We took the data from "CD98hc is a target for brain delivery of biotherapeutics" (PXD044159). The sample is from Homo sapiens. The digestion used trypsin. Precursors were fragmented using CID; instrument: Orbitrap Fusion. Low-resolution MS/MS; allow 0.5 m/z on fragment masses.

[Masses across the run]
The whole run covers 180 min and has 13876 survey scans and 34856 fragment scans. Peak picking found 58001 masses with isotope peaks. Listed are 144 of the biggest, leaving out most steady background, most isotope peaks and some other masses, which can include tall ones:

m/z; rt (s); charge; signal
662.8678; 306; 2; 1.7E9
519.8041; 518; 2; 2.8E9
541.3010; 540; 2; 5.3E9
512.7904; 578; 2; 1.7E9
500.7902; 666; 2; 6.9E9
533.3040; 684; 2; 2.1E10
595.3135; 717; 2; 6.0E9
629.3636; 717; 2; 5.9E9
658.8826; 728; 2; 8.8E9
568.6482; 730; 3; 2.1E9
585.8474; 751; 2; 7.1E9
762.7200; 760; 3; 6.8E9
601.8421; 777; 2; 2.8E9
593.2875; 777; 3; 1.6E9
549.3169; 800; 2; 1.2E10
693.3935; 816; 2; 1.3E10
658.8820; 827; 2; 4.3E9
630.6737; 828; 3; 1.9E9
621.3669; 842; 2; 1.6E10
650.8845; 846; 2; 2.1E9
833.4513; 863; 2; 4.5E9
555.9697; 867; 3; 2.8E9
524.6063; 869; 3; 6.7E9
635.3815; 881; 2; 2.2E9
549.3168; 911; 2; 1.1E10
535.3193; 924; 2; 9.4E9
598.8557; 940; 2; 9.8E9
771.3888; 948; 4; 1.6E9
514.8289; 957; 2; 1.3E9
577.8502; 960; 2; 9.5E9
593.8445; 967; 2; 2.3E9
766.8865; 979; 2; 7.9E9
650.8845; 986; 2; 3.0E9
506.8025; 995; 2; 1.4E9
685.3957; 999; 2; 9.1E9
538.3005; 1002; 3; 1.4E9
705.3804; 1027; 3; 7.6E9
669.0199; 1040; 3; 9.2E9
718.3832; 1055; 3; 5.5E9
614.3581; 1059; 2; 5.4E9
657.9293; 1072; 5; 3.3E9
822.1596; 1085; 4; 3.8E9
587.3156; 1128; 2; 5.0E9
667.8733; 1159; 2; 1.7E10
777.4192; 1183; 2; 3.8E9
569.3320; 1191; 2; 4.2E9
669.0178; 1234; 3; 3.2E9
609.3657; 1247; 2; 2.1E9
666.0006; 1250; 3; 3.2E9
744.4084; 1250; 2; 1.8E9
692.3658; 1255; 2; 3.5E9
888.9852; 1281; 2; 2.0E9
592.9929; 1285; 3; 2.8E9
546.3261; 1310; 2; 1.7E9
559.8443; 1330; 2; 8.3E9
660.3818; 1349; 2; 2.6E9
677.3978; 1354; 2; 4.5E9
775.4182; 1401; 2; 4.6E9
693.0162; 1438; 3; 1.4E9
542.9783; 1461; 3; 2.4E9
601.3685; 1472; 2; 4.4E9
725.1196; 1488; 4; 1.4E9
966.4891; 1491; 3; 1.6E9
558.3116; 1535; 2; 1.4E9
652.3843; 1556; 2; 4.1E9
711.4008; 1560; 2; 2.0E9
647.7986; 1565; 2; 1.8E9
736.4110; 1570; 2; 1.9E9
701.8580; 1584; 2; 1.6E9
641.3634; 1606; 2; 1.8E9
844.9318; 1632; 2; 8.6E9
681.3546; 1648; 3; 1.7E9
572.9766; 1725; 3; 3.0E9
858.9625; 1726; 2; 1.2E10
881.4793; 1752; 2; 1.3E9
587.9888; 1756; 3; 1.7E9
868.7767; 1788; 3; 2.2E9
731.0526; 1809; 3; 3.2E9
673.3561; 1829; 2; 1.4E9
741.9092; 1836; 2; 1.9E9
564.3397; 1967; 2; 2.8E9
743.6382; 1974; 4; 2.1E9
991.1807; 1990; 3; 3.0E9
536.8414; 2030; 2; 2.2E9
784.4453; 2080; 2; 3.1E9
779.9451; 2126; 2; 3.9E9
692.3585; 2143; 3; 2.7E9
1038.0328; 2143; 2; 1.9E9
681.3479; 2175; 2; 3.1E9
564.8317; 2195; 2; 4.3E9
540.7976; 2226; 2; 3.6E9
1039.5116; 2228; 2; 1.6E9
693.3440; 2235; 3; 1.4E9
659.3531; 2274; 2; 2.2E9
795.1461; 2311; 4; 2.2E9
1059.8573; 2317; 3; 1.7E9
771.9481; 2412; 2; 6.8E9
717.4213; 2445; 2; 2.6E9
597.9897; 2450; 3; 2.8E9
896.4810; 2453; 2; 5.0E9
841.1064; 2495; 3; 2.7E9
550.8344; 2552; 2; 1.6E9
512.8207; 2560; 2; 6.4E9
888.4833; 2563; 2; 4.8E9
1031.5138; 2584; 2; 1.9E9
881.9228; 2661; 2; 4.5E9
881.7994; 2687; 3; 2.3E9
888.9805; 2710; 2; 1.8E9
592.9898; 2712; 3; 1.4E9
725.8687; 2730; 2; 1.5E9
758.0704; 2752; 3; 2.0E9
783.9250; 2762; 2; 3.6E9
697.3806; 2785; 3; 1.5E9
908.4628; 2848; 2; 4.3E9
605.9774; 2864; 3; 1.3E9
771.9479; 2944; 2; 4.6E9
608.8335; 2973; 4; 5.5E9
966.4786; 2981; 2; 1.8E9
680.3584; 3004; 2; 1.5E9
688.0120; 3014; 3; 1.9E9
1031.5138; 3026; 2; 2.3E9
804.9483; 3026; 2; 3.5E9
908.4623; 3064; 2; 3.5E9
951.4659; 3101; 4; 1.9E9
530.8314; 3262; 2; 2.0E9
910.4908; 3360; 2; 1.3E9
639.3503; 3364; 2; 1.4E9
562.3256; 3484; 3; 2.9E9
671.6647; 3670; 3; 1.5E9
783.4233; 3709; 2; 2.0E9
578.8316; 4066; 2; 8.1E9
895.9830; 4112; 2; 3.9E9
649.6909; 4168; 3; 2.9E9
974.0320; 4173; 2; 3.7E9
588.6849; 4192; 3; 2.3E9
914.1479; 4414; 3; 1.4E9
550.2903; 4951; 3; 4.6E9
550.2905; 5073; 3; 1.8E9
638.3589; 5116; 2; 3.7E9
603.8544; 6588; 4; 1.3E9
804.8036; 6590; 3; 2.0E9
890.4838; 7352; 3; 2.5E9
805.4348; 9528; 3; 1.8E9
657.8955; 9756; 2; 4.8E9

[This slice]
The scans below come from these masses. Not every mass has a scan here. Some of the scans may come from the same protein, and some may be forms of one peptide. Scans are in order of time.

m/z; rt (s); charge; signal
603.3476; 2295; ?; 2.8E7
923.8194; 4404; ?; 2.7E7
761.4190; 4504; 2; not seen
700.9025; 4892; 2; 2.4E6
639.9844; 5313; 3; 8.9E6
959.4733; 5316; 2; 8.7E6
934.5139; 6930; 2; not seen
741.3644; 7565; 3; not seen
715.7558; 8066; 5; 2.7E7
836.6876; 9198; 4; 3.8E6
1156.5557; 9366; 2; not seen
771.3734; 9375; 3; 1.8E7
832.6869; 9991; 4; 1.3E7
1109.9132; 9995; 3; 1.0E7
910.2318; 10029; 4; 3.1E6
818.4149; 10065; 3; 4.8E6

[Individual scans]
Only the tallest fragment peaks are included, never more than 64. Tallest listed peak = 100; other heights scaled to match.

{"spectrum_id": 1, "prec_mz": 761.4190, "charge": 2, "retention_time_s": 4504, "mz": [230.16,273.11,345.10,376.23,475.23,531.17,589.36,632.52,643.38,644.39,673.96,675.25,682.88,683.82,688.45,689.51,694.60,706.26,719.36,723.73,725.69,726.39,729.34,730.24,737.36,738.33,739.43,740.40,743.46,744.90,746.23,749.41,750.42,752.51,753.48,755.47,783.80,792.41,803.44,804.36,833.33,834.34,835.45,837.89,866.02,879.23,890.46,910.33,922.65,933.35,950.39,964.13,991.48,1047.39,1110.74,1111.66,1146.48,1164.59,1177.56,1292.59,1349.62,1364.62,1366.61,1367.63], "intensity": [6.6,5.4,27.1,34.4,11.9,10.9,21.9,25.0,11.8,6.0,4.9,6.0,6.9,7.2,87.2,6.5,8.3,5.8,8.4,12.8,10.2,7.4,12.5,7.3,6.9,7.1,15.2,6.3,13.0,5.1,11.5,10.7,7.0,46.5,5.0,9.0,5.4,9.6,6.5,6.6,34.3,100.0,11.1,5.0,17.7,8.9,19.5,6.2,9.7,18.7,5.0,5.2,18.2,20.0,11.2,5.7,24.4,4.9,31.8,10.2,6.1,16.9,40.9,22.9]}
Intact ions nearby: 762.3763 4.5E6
Peptide matches:
- [TMT6plex]-DWTSDVNVK[TMT6plex] (prob. 0.99)
Source protein: 182 kDa tankyrase-1-binding protein (TNKS1BP1, Q9C0C2)
Peak labels: 345.10 b1; 376.23 y1; 475.23 y2; 531.17 b2; 589.36 y3; 688.45 y4; 689.51 y4 iso1; 719.36 b4; 752.51 p-18^2; 803.44 y5; 834.34 b5; 835.45 b5 iso1; 890.46 y6; 933.35 b6; 991.48 y7; 1047.39 b7; 1146.48 b8; 1177.56 y8

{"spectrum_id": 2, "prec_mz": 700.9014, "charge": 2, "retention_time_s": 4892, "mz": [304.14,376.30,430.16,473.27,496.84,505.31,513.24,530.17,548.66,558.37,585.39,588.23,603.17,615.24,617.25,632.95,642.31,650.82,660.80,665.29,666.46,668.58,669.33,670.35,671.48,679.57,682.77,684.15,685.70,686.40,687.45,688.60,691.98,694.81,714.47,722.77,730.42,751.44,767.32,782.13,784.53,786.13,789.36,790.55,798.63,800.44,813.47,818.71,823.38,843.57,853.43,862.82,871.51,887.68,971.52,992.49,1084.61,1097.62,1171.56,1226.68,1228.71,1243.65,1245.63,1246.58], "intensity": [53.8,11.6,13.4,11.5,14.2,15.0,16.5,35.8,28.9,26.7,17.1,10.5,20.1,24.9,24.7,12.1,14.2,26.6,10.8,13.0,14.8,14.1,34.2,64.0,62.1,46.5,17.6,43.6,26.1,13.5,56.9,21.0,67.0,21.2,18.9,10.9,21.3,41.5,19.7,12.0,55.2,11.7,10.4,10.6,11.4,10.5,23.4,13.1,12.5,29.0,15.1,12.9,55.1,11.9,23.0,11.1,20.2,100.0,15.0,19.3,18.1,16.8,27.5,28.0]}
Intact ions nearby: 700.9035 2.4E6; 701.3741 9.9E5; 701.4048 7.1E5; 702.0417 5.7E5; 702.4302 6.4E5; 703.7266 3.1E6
Peptide matches:
- [TMT6plex]-SLQLLSPEER (prob. 0.99)
Source protein: Adenylyltransferase and sulfurtransferase MOCS3 (MOCS3, O95396)
Peak labels: 304.14 y2; 430.16 b2; 513.24 y4-17; 530.17 y4; 558.37 b3; 617.25 y5; 691.98 p-18^2; 730.42 y6; 784.53 b5; 843.57 y7 or a6; 871.51 b6; 971.52 y8; 1084.61 y9; 1097.62 b8; 1226.68 b9

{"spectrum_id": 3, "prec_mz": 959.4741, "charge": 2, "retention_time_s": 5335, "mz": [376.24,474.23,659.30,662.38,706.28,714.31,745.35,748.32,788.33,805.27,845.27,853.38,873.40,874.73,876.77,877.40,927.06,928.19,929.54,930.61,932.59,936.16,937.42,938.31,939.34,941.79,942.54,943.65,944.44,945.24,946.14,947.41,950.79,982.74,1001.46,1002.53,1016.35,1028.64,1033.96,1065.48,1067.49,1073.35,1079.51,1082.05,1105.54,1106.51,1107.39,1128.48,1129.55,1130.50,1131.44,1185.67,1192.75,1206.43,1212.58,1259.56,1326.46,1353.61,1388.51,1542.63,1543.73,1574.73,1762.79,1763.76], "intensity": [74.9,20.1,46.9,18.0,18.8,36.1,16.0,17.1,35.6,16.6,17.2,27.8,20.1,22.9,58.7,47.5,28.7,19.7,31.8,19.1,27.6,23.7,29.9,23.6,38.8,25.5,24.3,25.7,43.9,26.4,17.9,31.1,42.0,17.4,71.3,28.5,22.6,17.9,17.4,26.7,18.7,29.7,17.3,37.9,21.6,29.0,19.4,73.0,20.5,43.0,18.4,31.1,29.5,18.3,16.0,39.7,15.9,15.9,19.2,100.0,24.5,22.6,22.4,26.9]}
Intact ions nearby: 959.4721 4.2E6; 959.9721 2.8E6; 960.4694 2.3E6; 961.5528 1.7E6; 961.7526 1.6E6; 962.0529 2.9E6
Peptide matches:
- [TMT6plex]-NWEEGGYFNTDK[TMT6plex] (prob. 0.99)
Source protein: Fatty acid CoA ligase Acsl3 (ACSL3, O95573)
Peak labels: 376.24 y1; 474.23 y2-17; 659.30 b3; 706.28 y4; 788.33 b4; 845.27 b5; 853.38 y5; 950.79 p-18^2; 1016.35 y6; 1065.48 b7; 1130.50 y8; 1131.44 y8 iso1; 1212.58 b8; 1259.56 y9; 1326.46 b9; 1388.51 y10; 1542.63 b11; 1543.73 b11 iso1; 1574.73 y11

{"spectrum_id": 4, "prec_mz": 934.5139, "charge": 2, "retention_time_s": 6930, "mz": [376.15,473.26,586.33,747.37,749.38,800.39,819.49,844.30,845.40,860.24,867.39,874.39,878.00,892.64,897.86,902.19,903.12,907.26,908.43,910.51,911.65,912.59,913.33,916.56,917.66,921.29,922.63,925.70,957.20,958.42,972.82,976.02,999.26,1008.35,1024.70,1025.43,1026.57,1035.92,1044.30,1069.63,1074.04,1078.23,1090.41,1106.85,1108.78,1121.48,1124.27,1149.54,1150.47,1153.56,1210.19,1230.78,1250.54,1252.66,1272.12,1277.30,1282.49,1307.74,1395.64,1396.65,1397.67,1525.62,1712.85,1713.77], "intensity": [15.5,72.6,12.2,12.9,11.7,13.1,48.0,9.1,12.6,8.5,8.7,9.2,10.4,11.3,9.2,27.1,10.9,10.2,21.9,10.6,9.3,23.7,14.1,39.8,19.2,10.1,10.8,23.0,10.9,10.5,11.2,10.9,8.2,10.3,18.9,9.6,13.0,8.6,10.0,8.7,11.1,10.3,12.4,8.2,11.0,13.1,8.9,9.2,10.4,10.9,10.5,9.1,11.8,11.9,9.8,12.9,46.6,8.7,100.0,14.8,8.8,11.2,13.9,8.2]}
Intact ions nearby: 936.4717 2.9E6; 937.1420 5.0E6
Peptide matches:
- [TMT6plex]-LQFEYNEEIPK[TMT6plex] (prob. 0.99)
Source protein: 1-phosphatidylinositol 4,5-bisphosphate phosphodiesterase epsilon-1 (PLCE1, Q9P212)
Peak labels: 376.15 y1; 473.26 y2; 586.33 y3; 747.37 b4; 844.30 y5; 910.51 b5; 925.70 p-18^2; 1121.48 y7; 1153.56 b7; 1250.54 y8; 1282.49 b8; 1395.64 b9; 1396.65 b9 iso1; 1397.67 y9; 1525.62 y10

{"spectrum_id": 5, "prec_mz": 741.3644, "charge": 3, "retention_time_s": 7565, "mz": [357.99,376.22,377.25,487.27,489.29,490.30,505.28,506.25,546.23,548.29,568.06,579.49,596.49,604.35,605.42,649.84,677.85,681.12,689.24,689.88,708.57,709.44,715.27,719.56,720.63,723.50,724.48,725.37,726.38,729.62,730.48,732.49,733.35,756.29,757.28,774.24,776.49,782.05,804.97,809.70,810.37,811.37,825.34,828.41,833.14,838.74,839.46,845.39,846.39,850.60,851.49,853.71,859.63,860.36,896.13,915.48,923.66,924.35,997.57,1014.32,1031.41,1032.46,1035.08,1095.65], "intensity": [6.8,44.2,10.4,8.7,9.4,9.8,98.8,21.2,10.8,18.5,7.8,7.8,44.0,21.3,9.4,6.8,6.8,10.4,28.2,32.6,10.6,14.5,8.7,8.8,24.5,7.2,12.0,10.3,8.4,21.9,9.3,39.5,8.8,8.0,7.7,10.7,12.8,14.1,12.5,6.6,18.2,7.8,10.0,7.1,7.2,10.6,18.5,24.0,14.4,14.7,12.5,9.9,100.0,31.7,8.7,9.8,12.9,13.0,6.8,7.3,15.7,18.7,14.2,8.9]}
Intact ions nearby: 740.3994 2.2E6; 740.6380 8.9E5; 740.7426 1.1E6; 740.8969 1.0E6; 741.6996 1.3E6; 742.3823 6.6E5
Peptide matches:
- MVSDINNAWGC[Carbamidomethyl]LEQVEK[TMT6plex] (prob. 0.99)
Source protein: Alpha-actinin-1 (ACTN1, P12814)
Peak labels: 376.22 y1; 377.25 y1 iso1; 487.27 y2-18; 505.28 y2; 506.25 y2 iso1; 546.23 b5; 568.06 y7^2; 596.49 y8^2; 604.35 y3; 605.42 y3 iso1; 689.24 y9^2; 732.49 y4; 733.35 y4 iso1; 756.29 b7-18; 774.24 b7; 782.05 y11^2; 809.70 b14^2; 828.41 b8-17; 845.39 b8; 846.39 b8 iso1; 859.63 b15^2; 924.35 b16^2; 1014.32 b9-17; 1031.41 b9

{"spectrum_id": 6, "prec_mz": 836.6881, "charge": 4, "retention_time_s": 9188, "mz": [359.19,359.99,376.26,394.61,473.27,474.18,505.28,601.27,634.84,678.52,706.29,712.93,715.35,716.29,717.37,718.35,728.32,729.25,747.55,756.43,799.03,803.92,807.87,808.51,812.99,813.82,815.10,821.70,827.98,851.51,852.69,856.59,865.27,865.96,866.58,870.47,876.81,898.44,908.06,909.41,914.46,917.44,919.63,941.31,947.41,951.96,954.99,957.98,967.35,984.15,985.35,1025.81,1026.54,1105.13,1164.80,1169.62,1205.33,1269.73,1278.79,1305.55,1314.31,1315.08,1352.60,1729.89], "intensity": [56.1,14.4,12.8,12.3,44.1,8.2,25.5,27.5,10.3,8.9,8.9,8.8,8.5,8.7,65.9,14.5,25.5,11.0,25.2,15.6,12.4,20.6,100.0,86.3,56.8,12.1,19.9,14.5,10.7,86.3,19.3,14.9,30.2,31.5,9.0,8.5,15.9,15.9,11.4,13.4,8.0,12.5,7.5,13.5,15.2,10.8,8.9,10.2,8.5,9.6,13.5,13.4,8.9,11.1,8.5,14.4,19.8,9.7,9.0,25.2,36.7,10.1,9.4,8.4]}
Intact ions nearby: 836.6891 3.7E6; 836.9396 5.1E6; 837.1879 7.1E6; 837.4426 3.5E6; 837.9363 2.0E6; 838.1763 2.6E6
Peptide matches:
- YTLPPGVDPTQVSSSLSPEGTLTVEAPM[Oxidation]PK[TMT6plex] (prob. 0.60)
- YTLPPGVDPTQVSSSLSPEGTLTVEAP[Oxidation]MPK[TMT6plex] (prob. 0.30)
Source protein: Heat shock protein beta-1 (HSPB1, P04792)
Peak labels, assuming the first: 359.19 y4^2 or y1-17; 376.26 y1; 473.27 y2; 474.18 y2 iso1; 601.27 a6; 717.37 y4; 718.35 y4 iso1; 728.32 b7; 729.25 b7 iso1; 756.43 b15-18^2; 807.87 y13^2; 812.99 b16-18^2; 851.51 y14^2; 856.59 b17-18^2; 865.27 b17^2; 908.06 y15^2; 914.46 b18^2; 917.44 y6; 951.96 y16^2; 1105.13 b22-18^2; 1164.80 b23^2; 1169.62 b11; 1205.33 b24-18^2; 1269.73 b25-18^2; 1278.79 b25^2; 1314.31 b26^2; 1729.89 b17

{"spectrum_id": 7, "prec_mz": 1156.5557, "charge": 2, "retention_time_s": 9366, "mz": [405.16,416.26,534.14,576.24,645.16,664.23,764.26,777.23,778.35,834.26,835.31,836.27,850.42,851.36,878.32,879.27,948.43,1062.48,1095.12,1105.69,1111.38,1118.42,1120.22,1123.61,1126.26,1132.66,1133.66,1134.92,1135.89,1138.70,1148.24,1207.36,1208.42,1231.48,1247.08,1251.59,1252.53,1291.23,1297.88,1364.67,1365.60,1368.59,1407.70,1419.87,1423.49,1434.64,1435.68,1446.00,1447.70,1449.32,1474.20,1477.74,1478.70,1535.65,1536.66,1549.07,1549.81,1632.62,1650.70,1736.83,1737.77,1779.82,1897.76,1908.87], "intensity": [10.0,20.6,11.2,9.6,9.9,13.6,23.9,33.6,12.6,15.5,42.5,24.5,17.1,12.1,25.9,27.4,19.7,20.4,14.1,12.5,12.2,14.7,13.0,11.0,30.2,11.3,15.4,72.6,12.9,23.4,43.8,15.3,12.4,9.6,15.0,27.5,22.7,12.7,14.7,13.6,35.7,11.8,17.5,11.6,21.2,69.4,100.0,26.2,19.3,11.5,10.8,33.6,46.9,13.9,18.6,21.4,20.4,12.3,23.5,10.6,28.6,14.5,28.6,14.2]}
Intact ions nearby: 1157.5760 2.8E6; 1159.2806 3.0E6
Peptide matches:
- [TMT6plex]-WC[Carbamidomethyl]SNTPFELIATEETER (prob. 0.99)
Source protein: Maturin (MTURN, Q8N3F0)
Peak labels: 405.16 y3; 416.26 b1; 534.14 y4; 576.24 b2; 645.16 b3-18 or y5-18; 764.26 y6; 777.23 b4; 778.35 b4 iso1; 835.31 y7; 836.27 y7 iso1; 850.42 a5; 878.32 b5; 948.43 y8; 1251.59 b8; 1252.53 b8 iso1; 1364.67 b9; 1434.64 y12; 1477.74 b10; 1535.65 y13; 1632.62 y14-17 or b12-17; 1736.83 y15

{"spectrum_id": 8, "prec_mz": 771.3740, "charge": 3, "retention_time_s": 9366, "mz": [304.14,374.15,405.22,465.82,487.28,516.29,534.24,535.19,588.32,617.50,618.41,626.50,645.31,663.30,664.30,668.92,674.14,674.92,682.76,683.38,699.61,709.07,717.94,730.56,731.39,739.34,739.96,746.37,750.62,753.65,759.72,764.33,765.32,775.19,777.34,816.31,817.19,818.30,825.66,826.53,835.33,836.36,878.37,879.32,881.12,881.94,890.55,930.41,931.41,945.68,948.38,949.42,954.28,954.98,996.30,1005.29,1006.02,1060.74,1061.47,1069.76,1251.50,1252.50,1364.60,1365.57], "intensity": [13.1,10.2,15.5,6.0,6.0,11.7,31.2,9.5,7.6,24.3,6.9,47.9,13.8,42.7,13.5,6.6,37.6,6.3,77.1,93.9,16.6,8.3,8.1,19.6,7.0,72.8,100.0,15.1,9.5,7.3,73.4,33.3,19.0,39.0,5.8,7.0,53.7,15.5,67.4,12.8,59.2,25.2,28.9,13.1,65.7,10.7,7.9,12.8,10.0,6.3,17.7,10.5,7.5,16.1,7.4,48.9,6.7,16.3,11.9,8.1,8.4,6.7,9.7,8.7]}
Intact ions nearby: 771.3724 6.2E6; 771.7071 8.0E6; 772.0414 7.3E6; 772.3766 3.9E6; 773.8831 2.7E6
Same neutral mass as scan 7, in a different charge state and at about the same time. Recurring here: that scan's b5, b8, b9, y3, y4, y6, y7 and y8.
Peptide matches:
- [TMT6plex]-WC[Carbamidomethyl]SNTPFELIATEETER (prob. 0.99)
Source protein: Maturin (MTURN, Q8N3F0)
Peak labels: 304.14 y2; 405.22 y3; 465.82 y8-18^2; 516.29 y4-18; 534.24 y4; 535.19 y4 iso1; 617.50 b8-18^2; 626.50 b8^2; 645.31 b3-18 or y5-18; 663.30 y5 or b3; 682.76 b9^2; 709.07 y12-18^2; 717.94 y12^2; 730.56 b10-18^2; 739.34 b10^2; 746.37 y6-18; 764.33 y6; 765.32 y6 iso1; 775.19 b11^2; 777.34 b4; 825.66 y14^2 or b12^2; 835.33 y7; 836.36 y7 iso1; 878.37 b5; 879.32 b5 iso1; 881.12 b13-18^2; 930.41 y8-18; 945.68 b14-18^2; 948.38 y8; 949.42 y8 iso1; 1005.29 b15^2; 1060.74 b16-18^2; 1061.47 y9; 1069.76 b16^2; 1251.50 b8; 1252.50 b8 iso1; 1364.60 b9; 1365.57 b9 iso1

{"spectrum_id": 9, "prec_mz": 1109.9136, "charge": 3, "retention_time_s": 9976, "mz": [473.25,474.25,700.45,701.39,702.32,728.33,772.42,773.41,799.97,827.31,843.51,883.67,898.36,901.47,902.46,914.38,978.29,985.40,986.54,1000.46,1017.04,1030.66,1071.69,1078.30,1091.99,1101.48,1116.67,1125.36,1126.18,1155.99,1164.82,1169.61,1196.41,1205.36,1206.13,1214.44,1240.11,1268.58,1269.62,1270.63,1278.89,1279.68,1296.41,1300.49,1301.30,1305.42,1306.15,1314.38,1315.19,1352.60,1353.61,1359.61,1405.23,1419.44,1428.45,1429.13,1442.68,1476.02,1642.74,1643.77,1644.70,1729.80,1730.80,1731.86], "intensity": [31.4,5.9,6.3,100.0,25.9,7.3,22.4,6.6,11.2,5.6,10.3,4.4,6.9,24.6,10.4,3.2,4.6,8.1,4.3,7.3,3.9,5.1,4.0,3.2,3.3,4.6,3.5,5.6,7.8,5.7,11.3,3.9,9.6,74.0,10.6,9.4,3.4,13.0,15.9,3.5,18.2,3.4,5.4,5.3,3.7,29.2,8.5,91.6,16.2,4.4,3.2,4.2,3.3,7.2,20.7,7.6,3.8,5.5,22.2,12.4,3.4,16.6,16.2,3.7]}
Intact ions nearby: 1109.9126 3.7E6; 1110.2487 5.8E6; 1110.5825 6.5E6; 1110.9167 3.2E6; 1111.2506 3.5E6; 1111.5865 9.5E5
Peptide matches:
- YTLPPGVDPTQVSSSLSPEGTLTVEAPMPK[TMT6plex] (prob. 0.99)
Source protein: Heat shock protein beta-1 (HSPB1, P04792)
Peak labels: 473.25 y2; 474.25 y2 iso1; 701.39 y4; 702.32 y4 iso1; 728.33 b7; 772.42 y5; 773.41 y5 iso1; 799.97 y13^2; 843.51 y14^2 or b8; 901.47 y6; 902.46 y6 iso1; 1000.46 y7; 1030.66 y18^2; 1101.48 y8; 1164.82 b23^2; 1169.61 b11; 1205.36 b24-18^2; 1214.44 b24^2; 1268.58 b12; 1269.62 b25-18^2; 1278.89 b25^2; 1314.38 b26^2; 1428.45 b28^2; 1442.68 b14; 1642.74 b16; 1643.77 b16 iso1; 1729.80 b17; 1730.80 b17 iso1

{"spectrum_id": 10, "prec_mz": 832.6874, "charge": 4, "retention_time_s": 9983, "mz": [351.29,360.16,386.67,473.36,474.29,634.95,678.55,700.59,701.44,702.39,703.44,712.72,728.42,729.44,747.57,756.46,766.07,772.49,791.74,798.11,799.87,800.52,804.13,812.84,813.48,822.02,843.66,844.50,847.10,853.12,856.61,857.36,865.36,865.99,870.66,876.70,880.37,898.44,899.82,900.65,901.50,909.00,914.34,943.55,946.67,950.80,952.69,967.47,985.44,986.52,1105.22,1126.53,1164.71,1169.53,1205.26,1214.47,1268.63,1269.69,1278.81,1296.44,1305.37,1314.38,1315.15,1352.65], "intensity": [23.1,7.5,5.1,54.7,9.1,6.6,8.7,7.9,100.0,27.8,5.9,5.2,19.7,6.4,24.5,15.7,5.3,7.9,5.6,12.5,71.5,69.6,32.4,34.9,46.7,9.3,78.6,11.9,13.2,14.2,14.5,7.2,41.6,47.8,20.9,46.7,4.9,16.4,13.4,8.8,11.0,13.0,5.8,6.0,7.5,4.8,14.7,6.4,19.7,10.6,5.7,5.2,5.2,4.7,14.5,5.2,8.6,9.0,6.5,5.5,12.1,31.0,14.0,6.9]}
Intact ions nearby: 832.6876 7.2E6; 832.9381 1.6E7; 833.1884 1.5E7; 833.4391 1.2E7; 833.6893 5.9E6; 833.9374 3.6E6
The same neutral mass as scan 9, at another charge and at about the same time. The peaks in common include that scan's b23^2, b25^2, b26^2, y2, y4, y5, y6 and y13^2.
Peptide matches:
- YTLPPGVDPTQVSSSLSPEGTLTVEAPMPK[TMT6plex] (prob. 0.90)
Source protein: Heat shock protein beta-1 (HSPB1, P04792)
Peak labels: 351.29 y4^2; 360.16 b3-18; 386.67 y5^2; 473.36 y2; 474.29 y2 iso1; 701.44 y4; 702.39 y4 iso1; 728.42 b7; 729.44 b7 iso1; 756.46 b15-18^2; 772.49 y5; 799.87 y13^2; 812.84 b16-18^2; 822.02 b16^2; 843.66 y14^2 or b8; 856.61 b17-18^2; 865.36 b17^2; 901.50 y6; 943.55 y16^2; 1105.22 b22-18^2; 1164.71 b23^2; 1169.53 b11; 1205.26 b24-18^2; 1268.63 b12; 1269.69 b25-18^2; 1278.81 b25^2; 1305.37 b26-18^2; 1314.38 b26^2

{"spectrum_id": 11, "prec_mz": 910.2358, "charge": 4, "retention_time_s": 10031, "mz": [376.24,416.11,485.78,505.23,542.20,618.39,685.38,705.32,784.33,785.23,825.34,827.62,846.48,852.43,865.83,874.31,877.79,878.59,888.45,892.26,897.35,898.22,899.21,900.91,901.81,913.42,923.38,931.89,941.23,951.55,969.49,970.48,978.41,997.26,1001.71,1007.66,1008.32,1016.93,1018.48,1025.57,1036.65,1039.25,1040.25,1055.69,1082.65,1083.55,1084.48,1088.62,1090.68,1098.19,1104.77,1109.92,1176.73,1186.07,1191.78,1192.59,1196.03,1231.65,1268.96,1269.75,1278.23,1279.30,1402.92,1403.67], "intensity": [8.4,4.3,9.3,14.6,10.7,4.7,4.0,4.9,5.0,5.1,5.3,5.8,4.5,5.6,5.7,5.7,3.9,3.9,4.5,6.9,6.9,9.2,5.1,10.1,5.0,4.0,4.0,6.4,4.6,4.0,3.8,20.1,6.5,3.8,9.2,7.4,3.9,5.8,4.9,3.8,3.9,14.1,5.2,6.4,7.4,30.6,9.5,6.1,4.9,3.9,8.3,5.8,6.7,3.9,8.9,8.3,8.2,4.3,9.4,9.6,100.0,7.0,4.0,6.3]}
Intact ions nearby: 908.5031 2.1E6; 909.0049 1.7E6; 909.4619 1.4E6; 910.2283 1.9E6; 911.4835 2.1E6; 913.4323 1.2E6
Peptide matches:
- [TMT6plex]-VLENVEGLPSPGSQAAEDLQQDINAQSLEK[TMT6plex] (prob. 0.90)
Source protein: Phosphatidylinositol 3,4,5-trisphosphate-dependent Rac exchanger 1 protein (PREX1, Q8TCU6)
Peak labels: 376.24 y1; 485.78 b7^2; 505.23 y2; 542.20 b8^2; 618.39 y3; 685.38 b4; 705.32 y4; 784.33 b5; 913.42 b6; 970.48 b7; 1001.71 y16^2; 1018.48 y7; 1083.55 b8; 1084.48 b8 iso1; 1186.07 y20^2; 1278.23 y22^2

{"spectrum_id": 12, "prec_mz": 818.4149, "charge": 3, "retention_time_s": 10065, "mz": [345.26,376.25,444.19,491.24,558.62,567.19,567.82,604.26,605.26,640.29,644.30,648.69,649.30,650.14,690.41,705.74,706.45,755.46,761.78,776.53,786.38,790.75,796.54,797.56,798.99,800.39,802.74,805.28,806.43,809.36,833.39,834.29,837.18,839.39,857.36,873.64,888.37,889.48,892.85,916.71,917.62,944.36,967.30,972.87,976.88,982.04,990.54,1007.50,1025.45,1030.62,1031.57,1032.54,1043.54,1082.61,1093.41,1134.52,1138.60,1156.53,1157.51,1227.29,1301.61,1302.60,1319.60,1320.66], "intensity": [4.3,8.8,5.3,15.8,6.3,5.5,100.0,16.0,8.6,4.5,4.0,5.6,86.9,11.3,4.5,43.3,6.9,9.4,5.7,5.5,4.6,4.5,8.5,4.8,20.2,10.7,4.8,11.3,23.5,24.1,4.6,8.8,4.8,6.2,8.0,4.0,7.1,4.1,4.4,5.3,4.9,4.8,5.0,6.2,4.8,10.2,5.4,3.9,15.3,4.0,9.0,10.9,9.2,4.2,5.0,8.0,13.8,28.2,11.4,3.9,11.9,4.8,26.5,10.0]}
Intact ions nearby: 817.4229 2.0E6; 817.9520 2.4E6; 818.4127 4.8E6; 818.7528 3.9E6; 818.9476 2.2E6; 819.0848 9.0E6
Peptide matches:
- SVNSLDGLASVLYPGC[Carbamidomethyl]DTLDK[TMT6plex] (prob. 0.99)
Source protein: Fatty acid CoA ligase Acsl3 (ACSL3, O95573)
Peak labels: 376.25 y1; 491.24 y2; 567.82 y8^2; 604.26 y3; 649.30 y9^2; 705.74 y10^2; 755.46 y11^2; 786.38 b8; 798.99 y12^2; 834.29 y13^2; 839.39 b9-18; 857.36 b9; 944.36 b10; 972.87 b19-18^2; 976.88 y16^2; 982.04 b19^2; 1025.45 b11-18; 1043.54 b11; 1134.52 y8; 1138.60 b12-18; 1156.53 b12; 1157.51 b12 iso1; 1301.61 b13-18; 1319.60 b13; 1320.66 b13 iso1

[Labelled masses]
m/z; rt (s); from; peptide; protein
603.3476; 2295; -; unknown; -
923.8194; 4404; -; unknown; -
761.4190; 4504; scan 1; [TMT6plex]-DWTSDVNVK[TMT6plex]; TNKS1BP1
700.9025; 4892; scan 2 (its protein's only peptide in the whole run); [TMT6plex]-SLQLLSPEER; MOCS3 (rests on one peptide)
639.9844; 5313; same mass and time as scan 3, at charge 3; [TMT6plex]-NWEEGGYFNTDK[TMT6plex]; ACSL3
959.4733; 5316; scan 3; [TMT6plex]-NWEEGGYFNTDK[TMT6plex]; ACSL3
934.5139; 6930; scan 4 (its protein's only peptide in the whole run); [TMT6plex]-LQFEYNEEIPK[TMT6plex]; PLCE1 (rests on one peptide)
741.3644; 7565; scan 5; MVSDINNAWGC[Carbamidomethyl]LEQVEK[TMT6plex]; ACTN1
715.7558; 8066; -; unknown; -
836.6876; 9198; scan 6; YTLPPGVDPTQVSSSLSPEGTLTVEAPM[Oxidation]PK[TMT6plex] (site uncertain); HSPB1
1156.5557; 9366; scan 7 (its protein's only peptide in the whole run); [TMT6plex]-WC[Carbamidomethyl]SNTPFELIATEETER; MTURN (rests on one peptide)
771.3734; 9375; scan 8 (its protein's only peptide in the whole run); [TMT6plex]-WC[Carbamidomethyl]SNTPFELIATEETER; MTURN (rests on one peptide)
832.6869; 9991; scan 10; YTLPPGVDPTQVSSSLSPEGTLTVEAPMPK[TMT6plex]; HSPB1
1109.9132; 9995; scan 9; YTLPPGVDPTQVSSSLSPEGTLTVEAPMPK[TMT6plex]; HSPB1
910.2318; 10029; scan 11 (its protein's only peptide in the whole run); [TMT6plex]-VLENVEGLPSPGSQAAEDLQQDINAQSLEK[TMT6plex]; PREX1 (rests on one peptide)
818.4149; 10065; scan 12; SVNSLDGLASVLYPGC[Carbamidomethyl]DTLDK[TMT6plex]; ACSL3

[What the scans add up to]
- Scans 3 and 12: 2 peptides of Fatty acid CoA ligase Acsl3 (ACSL3, O95573). These scans cover residues 70-90 and 510-521 of its 720 residues.